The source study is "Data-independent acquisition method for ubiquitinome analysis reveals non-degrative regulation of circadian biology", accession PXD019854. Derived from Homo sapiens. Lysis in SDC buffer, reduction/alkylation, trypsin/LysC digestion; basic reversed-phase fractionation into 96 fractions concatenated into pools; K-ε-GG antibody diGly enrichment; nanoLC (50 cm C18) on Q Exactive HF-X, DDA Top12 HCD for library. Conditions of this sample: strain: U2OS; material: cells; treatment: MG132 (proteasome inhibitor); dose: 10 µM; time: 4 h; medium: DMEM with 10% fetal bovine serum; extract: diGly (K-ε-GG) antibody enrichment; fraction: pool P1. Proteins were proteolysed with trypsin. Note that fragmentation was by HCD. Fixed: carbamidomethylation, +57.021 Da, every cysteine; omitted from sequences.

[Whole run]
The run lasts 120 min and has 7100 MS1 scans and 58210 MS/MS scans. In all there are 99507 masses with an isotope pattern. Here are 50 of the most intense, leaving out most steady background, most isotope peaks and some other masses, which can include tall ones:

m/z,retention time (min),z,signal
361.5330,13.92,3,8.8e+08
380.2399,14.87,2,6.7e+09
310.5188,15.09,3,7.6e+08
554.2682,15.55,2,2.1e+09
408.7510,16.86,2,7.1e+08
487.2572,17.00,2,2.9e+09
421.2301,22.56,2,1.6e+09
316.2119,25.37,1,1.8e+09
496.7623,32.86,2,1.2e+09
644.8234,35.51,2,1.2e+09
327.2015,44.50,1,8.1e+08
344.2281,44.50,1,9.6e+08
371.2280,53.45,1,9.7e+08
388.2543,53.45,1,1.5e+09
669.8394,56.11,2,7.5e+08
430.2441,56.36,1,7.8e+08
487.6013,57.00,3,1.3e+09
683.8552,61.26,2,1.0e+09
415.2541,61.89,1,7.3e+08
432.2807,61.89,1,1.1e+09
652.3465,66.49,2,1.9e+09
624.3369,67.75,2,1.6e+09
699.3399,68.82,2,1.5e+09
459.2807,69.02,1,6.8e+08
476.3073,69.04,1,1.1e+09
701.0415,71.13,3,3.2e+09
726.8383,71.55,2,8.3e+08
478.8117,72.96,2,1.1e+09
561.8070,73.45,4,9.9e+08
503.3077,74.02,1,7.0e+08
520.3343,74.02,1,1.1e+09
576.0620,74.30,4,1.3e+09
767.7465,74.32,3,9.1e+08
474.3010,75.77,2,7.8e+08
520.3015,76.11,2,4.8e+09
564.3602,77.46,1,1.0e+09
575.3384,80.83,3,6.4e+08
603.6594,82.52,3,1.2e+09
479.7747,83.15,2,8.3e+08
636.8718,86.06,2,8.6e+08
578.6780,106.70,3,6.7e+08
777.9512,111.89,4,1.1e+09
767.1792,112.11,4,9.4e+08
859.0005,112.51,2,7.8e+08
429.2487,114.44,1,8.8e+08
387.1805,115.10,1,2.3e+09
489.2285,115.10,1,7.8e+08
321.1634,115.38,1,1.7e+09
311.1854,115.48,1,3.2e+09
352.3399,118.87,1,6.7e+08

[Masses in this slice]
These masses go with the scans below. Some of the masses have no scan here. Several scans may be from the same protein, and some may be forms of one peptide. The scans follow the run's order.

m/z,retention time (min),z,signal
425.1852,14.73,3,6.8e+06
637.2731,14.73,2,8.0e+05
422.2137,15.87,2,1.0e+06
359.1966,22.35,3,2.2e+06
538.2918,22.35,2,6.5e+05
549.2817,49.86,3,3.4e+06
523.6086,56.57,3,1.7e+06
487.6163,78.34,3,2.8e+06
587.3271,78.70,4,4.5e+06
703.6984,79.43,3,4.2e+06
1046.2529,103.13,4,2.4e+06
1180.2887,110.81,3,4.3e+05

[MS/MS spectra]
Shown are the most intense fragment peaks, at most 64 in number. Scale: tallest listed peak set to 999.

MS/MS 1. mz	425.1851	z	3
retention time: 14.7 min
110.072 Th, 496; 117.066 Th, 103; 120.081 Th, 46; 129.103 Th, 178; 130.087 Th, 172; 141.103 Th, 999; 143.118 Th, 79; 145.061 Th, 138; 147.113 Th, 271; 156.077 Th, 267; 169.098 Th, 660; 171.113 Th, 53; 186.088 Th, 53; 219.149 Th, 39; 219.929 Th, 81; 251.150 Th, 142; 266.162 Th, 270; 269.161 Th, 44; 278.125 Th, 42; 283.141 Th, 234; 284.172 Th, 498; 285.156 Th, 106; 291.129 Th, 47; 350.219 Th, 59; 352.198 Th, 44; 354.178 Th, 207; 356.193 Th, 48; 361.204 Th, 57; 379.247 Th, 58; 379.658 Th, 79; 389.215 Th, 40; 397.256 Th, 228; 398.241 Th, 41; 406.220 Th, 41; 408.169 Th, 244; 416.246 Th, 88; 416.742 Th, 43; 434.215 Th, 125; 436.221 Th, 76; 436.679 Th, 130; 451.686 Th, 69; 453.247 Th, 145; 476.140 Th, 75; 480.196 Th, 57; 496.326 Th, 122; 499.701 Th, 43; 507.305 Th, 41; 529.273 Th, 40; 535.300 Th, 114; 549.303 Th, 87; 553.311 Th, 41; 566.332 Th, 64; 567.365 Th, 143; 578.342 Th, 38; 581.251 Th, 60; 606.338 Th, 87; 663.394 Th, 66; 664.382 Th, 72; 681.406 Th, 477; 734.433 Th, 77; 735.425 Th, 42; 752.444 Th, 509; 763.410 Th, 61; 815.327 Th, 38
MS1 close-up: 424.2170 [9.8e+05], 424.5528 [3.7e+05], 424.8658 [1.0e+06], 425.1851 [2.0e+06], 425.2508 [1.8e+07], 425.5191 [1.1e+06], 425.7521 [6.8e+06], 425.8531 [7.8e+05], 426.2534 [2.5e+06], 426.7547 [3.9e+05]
Candidates:
* SGLGSGPK[GG]CCH	0.99
Protein: Glutathione S-transferase 3, mitochondrial (MGST3, O14880)
Fragment assignments: 110.07: imm(H), 117.07: a2, 145.06: b2, 156.08: y1, 408.17: y5^2, 436.68: y6^2, 476.14: y3, 480.20: y7^2, 499.70: y8-H2O^2, 815.33: y5

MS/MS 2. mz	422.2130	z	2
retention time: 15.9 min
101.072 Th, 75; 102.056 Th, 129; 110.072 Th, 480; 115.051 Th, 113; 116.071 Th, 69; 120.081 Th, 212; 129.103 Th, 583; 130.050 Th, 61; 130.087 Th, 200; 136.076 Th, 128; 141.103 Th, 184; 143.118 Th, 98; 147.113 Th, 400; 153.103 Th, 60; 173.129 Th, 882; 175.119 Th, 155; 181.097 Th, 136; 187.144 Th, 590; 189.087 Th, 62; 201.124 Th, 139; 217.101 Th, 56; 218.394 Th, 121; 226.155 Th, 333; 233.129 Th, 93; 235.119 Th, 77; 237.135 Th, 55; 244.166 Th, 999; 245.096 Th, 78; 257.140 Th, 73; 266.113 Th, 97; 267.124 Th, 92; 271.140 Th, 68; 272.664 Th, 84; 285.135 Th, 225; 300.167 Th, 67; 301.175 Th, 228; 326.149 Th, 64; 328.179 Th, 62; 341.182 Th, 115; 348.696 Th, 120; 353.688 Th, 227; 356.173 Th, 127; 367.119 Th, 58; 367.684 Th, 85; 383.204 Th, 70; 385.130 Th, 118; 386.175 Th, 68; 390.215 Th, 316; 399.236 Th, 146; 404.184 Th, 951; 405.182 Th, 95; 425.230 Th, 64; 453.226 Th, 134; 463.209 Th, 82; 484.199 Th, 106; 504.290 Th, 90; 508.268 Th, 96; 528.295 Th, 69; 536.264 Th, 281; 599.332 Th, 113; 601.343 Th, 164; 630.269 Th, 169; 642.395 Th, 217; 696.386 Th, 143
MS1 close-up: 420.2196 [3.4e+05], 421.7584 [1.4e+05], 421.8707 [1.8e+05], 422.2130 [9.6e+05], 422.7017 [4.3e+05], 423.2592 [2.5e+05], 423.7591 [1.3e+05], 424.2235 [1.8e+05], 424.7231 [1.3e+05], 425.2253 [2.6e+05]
Candidates:
* M[Oxidation]PAFHPK	0.99
Protein: Zinc finger protein 516 (ZNF516, Q92618)
Fragment assignments: 110.07: imm(H), 120.08: imm(F), 129.10: y1-H2O, 130.09: y1-NH3, 147.11: y1, 181.10: b2-CH4SO, 217.10: a2, 226.16: y2-H2O, 244.17: y2, 245.10: b2, 300.17: y5^2, 348.70: y6^2, 356.17: int(AFH), 390.22: precursor-CH4SO^2, 453.23: int(PAFH), 528.30: y4, 536.26: b5-CH4SO, 599.33: y5, 696.39: y6

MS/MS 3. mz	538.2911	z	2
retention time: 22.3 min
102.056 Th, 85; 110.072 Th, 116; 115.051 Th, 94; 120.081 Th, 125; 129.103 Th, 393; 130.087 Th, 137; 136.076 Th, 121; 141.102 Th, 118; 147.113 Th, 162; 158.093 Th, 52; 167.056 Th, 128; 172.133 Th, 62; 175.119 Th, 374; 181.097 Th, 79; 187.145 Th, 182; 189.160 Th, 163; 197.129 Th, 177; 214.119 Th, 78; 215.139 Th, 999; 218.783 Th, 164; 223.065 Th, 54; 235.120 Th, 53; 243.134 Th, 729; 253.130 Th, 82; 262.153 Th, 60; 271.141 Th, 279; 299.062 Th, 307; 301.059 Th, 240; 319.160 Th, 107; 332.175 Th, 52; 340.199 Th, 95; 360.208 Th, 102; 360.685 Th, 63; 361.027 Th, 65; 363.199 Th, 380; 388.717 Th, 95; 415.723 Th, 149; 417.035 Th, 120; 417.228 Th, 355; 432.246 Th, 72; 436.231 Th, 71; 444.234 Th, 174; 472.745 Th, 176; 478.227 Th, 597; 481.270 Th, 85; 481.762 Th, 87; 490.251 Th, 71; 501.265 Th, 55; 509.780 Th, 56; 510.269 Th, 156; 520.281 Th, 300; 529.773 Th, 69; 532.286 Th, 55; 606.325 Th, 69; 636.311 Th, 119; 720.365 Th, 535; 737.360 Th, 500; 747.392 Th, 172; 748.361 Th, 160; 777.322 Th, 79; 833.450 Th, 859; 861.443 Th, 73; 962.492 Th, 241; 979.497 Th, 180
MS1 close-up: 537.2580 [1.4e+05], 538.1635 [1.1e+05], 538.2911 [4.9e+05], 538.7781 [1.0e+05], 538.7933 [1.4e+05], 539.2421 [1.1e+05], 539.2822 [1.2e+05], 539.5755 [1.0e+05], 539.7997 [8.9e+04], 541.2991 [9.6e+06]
Candidates:
* LELK[GG]DTSR	0.99
Protein: Anillin (ANLN, Q9NQW6)
Fragment assignments: 102.06: imm(E), 158.09: y1-NH3, 175.12: y1, 215.14: a2, 243.13: b2, 262.15: y2, 360.69: y5^2, 363.20: y3, 417.23: y6^2, 472.75: y7-H2O^2, 478.23: y4, 529.77: precursor-NH3^2, 720.37: y5, 833.45: y6, 962.49: y7

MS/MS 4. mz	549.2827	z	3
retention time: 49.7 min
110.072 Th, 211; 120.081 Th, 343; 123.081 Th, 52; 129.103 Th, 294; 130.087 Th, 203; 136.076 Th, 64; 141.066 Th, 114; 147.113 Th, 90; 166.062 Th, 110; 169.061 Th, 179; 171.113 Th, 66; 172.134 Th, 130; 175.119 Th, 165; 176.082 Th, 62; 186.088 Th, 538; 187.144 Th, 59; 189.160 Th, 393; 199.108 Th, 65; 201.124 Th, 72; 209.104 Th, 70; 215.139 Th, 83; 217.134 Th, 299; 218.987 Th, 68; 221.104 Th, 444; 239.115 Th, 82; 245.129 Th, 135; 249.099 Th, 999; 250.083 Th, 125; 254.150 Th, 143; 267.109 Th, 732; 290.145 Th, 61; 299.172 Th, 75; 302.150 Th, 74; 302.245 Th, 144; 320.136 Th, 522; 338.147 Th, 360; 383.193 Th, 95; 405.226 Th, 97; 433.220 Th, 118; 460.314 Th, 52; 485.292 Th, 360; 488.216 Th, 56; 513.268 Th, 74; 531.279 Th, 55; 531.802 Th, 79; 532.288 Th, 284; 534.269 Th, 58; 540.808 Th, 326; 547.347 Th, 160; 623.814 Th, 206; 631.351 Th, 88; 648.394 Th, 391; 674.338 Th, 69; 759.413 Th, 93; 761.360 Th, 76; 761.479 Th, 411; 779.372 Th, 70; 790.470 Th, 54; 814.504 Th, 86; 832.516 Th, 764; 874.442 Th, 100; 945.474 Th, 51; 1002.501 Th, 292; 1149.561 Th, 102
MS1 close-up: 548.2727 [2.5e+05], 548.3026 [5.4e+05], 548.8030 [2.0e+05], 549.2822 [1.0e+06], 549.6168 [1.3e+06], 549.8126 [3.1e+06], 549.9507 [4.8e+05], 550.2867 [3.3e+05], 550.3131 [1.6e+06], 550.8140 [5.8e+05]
Candidates:
* ANITPFGADQVK[GG]DR	0.99
Protein: Solute carrier family 15 member 4 (SLC15A4, Q8N697)
Fragment assignments: 120.08: imm(F), 169.06: b2-NH3, 175.12: y1, 186.09: b2, 290.15: y2, 299.17: b3, 302.15: int(PFG), 383.19: b4-NH3, 488.22: int(PFGAD), 532.29: y3, 623.81: y10^2, 631.35: y4, 674.34: y11^2, 759.41: y5, 874.44: y6, 945.47: y7, 1002.50: y8, 1149.56: y9

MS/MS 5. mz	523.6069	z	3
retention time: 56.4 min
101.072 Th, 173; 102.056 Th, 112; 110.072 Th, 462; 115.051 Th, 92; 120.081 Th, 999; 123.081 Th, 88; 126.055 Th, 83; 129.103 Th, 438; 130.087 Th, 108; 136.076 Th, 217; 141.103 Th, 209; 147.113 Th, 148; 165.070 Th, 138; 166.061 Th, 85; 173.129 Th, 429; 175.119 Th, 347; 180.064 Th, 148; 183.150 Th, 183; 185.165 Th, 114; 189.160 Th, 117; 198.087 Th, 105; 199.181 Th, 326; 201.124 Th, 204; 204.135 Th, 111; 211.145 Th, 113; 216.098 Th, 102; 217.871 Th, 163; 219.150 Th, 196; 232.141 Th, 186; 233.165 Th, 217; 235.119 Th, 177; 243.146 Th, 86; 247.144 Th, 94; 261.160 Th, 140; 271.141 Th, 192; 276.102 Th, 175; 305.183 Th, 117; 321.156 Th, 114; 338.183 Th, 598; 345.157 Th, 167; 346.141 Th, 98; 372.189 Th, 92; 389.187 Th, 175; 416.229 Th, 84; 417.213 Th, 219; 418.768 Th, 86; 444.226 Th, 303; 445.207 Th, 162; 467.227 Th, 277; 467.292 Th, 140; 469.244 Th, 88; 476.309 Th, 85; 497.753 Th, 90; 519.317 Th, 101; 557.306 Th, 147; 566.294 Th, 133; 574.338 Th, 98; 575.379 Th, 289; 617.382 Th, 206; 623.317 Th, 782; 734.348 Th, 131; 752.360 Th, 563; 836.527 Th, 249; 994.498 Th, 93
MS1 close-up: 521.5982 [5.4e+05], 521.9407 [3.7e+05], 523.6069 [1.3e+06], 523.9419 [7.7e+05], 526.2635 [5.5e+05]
Candidates:
* QSFVLK[GG]EGVEYR	0.99
Protein: Rho GDP-dissociation inhibitor 1 (ARHGDIA, P52565)
Fragment assignments: 101.07: a1, 102.06: imm(E), 120.08: imm(F), 136.08: imm(Y), 175.12: y1, 198.09: b2-H2O, 216.10: b2, 219.15: int(FV-CO), 247.14: int(FV), 321.16: y2-NH3, 338.18: y2, 345.16: b3-H2O, 346.14: b3-NH3, 372.19: int(K[GG]E), 444.23: b4-H2O, 445.21: b4-NH3, 467.23: y3, 497.75: y7^2, 557.31: b5-H2O, 566.29: y4, 623.32: y5, 734.35: y6-H2O, 752.36: y6, 994.50: y7

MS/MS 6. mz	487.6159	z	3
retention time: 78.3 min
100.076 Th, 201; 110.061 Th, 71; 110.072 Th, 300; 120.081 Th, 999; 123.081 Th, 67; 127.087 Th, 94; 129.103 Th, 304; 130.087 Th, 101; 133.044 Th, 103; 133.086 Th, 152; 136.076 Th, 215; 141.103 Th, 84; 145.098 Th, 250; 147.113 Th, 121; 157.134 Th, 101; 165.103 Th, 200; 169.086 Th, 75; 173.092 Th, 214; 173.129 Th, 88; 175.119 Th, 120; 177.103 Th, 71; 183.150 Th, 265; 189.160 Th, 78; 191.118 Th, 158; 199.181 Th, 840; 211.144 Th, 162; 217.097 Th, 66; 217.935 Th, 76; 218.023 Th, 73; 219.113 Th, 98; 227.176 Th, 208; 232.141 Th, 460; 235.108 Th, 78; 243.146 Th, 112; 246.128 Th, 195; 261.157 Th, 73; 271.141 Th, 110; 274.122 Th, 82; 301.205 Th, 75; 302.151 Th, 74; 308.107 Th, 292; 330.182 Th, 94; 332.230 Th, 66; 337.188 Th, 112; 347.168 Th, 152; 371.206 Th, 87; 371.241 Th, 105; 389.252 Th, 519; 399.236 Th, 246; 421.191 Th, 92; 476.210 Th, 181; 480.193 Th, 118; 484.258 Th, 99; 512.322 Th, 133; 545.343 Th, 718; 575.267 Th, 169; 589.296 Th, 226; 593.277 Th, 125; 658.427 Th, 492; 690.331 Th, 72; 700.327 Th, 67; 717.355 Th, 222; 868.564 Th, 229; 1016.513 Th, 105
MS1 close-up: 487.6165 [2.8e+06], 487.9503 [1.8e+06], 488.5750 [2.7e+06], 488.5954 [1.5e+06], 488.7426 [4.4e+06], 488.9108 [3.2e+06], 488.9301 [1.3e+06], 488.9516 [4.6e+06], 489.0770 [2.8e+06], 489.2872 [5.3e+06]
Candidates:
* ATFCLPILGVK[GG]K	0.99
Protein: Ribosome biogenesis protein NSA2 homolog (NSA2, O95478)
Fragment assignments: 120.08: imm(F), 129.10: y1-H2O, 130.09: y1-NH3, 133.04: imm(C(cam)), 145.10: a2, 147.11: y1, 173.09: b2, 302.15: b3-H2O, 371.24: y2-H2O, 389.25: y2, 399.24: int(GVK[GG]), 421.19: int(FCL), 480.19: b4, 484.26: int(CLPI), 512.32: int(LGVK[GG]), 545.34: y4, 575.27: b5-H2O, 593.28: b5, 658.43: y5, 690.33: b6, 868.56: y7

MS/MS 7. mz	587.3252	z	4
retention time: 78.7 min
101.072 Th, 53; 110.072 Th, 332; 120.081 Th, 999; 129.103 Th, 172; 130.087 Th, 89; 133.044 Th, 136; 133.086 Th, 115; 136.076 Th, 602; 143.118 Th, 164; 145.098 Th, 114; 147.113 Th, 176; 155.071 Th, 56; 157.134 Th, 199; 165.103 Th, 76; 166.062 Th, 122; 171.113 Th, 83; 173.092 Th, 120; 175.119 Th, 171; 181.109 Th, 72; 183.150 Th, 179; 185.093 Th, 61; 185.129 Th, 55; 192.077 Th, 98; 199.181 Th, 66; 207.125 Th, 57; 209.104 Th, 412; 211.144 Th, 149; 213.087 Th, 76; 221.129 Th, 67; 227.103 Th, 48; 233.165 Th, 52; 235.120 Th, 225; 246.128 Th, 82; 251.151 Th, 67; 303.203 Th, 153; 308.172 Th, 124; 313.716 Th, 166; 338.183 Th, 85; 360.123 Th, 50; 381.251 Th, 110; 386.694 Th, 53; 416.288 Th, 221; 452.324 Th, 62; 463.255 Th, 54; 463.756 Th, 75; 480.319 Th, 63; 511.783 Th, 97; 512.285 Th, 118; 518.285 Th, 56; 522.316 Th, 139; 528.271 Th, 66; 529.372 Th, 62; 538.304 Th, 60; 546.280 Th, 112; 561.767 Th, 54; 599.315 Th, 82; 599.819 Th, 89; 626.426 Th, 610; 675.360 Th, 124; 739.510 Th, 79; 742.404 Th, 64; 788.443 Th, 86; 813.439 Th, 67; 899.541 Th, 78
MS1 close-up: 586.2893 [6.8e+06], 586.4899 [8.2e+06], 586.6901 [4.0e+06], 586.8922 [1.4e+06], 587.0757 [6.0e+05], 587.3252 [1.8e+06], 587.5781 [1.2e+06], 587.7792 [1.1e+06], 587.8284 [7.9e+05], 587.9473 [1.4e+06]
Candidates:
* AHVTHPELK[GG]ATFCLPILGVK as its M+1 isotope	0.99
Protein: Ribosome biogenesis protein NSA2 homolog (NSA2, O95478)
Fragment assignments: 110.07: imm(H), 120.08: imm(F), 129.10: y1-H2O, 130.09: y1-NH3, 133.04: imm(C(cam)), 143.12: int(LG-CO), 145.10: int(AT-CO), 147.11: y1, 171.11: int(LG), 173.09: int(AT), 181.11: a2, 183.15: int(LP-CO), 207.13: int(HP-CO), 209.10: b2, 211.14: int(LP), 227.10: int(PE), 235.12: int(HP), 303.20: y3, 308.17: b3, 313.72: y6^2, 338.18: int(HVT), 381.25: int(PILG), 386.69: b7^2, 416.29: y4, 480.32: int(PILGV), 518.29: a5, 528.27: b5-H2O, 529.37: y5, 546.28: b5, 599.82: b10^2, 626.43: y6, 739.51: y7, 899.54: y8

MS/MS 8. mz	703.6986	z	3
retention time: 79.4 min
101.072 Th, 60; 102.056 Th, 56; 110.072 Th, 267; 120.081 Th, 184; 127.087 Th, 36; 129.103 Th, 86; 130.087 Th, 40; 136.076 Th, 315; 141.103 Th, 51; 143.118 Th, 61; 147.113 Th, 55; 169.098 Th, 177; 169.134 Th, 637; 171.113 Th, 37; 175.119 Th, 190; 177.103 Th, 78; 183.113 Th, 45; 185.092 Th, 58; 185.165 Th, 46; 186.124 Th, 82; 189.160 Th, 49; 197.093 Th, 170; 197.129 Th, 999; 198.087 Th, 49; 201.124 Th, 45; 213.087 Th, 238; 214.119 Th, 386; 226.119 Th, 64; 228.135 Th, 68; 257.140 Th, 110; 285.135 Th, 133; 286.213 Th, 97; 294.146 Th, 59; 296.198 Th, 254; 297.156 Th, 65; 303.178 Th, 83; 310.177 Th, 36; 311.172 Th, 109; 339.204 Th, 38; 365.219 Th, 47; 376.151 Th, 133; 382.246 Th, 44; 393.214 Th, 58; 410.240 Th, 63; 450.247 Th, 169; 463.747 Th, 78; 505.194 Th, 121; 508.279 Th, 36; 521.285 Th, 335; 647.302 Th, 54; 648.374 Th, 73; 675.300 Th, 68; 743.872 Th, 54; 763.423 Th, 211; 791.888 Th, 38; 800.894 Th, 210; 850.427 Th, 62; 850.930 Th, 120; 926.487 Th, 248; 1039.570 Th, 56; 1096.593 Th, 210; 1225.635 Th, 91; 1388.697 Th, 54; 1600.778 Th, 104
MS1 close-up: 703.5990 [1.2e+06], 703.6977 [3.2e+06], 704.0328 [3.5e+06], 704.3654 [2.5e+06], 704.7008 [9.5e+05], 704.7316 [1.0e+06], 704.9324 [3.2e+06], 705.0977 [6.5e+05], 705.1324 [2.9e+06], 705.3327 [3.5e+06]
Candidates:
* VNPVVPDYEGLYK[GG]AFQR	0.99
Protein: Protein FAM161B (FAM161B, Q96MY7)
Fragment assignments: 101.07: imm(Q), 102.06: imm(E), 120.08: imm(F), 136.08: imm(Y), 143.12: int(GL-CO), 169.13: int(PV-CO), 171.11: int(GL), 175.12: y1, 185.09: int(PD-CO), 186.12: a2, 197.09: b2-NH3, 197.13: int(PV), 213.09: int(PD), 214.12: b2, 294.15: b3-NH3, 296.20: int(PVV), 303.18: y2, 311.17: b3, 376.15: int(PDY), 382.25: a4, 393.21: b4-NH3, 410.24: b4, 450.25: y3, 463.75: y6^2, 505.19: int(PDYE), 508.28: int(PVVPD), 521.29: y4, 675.30: int(PDYEGL), 763.42: y5, 791.89: y12-H2O^2, 800.89: y12^2, 850.43: y13^2, 850.93: y13^2 isotope, 926.49: y6, 1039.57: y7, 1096.59: y8, 1225.64: y9, 1388.70: y10, 1600.78: y12

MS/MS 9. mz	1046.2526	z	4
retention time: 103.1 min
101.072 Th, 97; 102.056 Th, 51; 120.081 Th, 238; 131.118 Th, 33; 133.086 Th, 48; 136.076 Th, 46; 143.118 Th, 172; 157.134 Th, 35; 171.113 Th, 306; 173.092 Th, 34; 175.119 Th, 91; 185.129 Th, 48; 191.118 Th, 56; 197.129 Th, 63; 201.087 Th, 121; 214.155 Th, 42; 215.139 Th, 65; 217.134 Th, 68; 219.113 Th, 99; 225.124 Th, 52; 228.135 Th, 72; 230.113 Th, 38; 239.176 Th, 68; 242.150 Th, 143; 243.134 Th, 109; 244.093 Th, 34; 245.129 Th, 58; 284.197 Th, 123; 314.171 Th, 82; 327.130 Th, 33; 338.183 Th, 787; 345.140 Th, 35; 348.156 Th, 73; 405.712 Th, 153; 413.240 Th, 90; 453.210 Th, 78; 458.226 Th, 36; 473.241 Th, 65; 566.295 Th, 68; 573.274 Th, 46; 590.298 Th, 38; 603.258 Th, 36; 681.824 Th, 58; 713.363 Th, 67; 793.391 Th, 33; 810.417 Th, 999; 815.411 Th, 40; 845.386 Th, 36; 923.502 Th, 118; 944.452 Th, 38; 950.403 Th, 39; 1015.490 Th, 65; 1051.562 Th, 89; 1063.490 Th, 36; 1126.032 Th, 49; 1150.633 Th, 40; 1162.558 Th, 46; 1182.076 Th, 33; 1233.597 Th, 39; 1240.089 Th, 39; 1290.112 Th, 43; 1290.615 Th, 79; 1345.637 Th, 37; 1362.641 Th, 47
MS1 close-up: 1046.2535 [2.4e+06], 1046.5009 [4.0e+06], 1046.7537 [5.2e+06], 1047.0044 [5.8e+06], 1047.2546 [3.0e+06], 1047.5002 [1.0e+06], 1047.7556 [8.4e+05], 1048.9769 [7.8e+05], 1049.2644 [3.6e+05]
Candidates:
* VALECK[GG]EAFAELQTDINELTNHM[Oxidation]DEVQIPFLDYR	0.99
Protein: Plexin-A3 (PLXNA3, P51805)
Fragment assignments: 101.07: imm(Q), 102.06: imm(E), 120.08: imm(F), 136.08: imm(Y), 143.12: a2, 157.13: int(AL-CO), 171.11: b2, 173.09: int(EA-CO), 175.12: y1, 185.13: int(AL), 191.12: int(AF-CO), 197.13: int(LT-H2O), 201.09: int(EA), 214.16: int(LQ-CO), 215.14: int(LT), 217.13: int(PF-CO), 219.11: int(AF), 225.12: int(LE-H2O), 228.14: int(IN), 230.11: int(QT), 242.15: int(LQ), 243.13: int(LE), 244.09: int(NE), 245.13: int(PF), 284.20: b3, 314.17: int(ALE), 327.13: int(QTD-H2O), 338.18: y2, 345.14: int(QTD), 348.16: int(EAF), 405.71: y6^2, 413.24: b4, 453.21: y3, 458.23: int(LQTD), 473.24: int(PFLD), 566.30: y4, 573.27: b5, 590.30: int(K[GG]EAF), 603.26: int(CK[GG]EA), 681.82: b11^2, 713.36: y5, 793.39: y6-NH3, 810.42: y6, 815.41: b6, 923.50: y7, 944.45: b7, 1015.49: b8, 1051.56: y8, 1150.63: y9, 1162.56: b9, 1182.08: y19^2, 1233.60: b10, 1290.11: y21^2, 1290.62: y21^2 isotope, 1345.64: y22-NH3^2, 1362.64: b11

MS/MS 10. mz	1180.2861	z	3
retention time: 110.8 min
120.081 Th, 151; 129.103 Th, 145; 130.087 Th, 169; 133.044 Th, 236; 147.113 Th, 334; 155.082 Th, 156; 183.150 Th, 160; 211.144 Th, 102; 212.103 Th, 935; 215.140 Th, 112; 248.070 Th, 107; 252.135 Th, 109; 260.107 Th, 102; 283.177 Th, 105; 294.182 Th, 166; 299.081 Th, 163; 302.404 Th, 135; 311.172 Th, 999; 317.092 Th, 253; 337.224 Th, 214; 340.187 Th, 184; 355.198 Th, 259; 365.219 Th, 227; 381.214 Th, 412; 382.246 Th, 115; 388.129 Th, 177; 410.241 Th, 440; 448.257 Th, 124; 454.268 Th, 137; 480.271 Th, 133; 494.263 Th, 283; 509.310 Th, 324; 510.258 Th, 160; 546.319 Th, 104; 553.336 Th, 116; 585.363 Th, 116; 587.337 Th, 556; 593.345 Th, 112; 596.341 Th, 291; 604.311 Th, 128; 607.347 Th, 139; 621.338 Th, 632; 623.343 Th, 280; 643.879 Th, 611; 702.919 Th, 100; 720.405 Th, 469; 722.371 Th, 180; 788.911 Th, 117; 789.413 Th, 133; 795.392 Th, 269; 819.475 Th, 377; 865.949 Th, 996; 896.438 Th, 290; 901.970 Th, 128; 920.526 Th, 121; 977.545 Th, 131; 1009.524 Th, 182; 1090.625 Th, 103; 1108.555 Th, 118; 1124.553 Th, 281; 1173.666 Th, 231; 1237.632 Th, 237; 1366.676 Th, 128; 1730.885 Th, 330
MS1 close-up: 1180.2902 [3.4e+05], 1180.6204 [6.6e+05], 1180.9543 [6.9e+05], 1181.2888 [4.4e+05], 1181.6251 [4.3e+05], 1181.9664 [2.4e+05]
Candidates:
* PNVPNVVVTGLTLVCSSAPGPLELDLTGDLESFK	0.99
Protein: Rho GDP-dissociation inhibitor 1 (ARHGDIA, P52565)
Fragment assignments: 120.08: imm(F), 129.10: y1-H2O, 130.09: y1-NH3, 133.04: imm(C(cam)), 147.11: y1, 155.08: int(PG), 183.15: int(PL-CO), 211.14: int(PL), 212.10: b2, 215.14: int(LT), 248.07: int(CS), 252.14: int(PGP), 260.11: int(VC), 283.18: a3, 294.18: y2, 311.17: b3, 340.19: int(PLE), 365.22: int(PGPL), 381.21: y3, 410.24: int(VPNV), 494.26: int(PGPLE), 509.31: int(PNVVV), 510.26: y4, 593.35: a6, 604.31: b6-NH3, 607.35: int(PGPLEL), 621.34: b6, 623.34: y5, 720.41: b7, 788.91: y14^2, 789.41: y14^2 isotope, 795.39: y7, 819.48: b8, 865.95: y16^2, 896.44: y8, 920.53: b9, 977.55: b10, 1009.52: y9, 1090.63: b11, 1124.55: y10, 1173.67: b12-H2O, 1237.63: y11, 1366.68: y12, 1730.89: y16

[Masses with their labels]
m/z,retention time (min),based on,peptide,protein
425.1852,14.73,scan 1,SGLGSGPK[GG]CCH,MGST3
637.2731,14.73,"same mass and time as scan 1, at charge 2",SGLGSGPK[GG]CCH,MGST3
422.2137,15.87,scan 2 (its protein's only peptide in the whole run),M[Oxidation]PAFHPK,ZNF516 (rests on one peptide)
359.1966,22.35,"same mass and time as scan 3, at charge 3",LELK[GG]DTSR,ANLN
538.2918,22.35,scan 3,LELK[GG]DTSR,ANLN
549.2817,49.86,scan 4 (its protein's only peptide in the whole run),ANITPFGADQVK[GG]DR,SLC15A4 (rests on one peptide)
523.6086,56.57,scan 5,QSFVLK[GG]EGVEYR,ARHGDIA
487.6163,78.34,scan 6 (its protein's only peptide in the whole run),ATFCLPILGVK[GG]K,NSA2 (rests on one peptide)
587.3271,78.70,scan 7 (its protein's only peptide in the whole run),AHVTHPELK[GG]ATFCLPILGVK as its M+1 isotope,NSA2 (rests on one peptide)
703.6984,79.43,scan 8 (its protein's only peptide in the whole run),VNPVVPDYEGLYK[GG]AFQR,FAM161B (rests on one peptide)
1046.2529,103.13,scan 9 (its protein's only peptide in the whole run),VALECK[GG]EAFAELQTDINELTNHM[Oxidation]DEVQIPFLDYR,PLXNA3 (rests on one peptide)
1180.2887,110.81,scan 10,PNVPNVVVTGLTLVCSSAPGPLELDLTGDLESFK,ARHGDIA

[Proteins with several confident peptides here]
- Scans 5 and 10: 2 peptides of Rho GDP-dissociation inhibitor 1 (ARHGDIA, P52565). These scans cover residues 65-98 and 100-111 of its 204 residues.
- Scans 6 and 7: 2 peptides of Ribosome biogenesis protein NSA2 homolog (NSA2, O95478). These scans cover residues 181-201 of its 260 residues.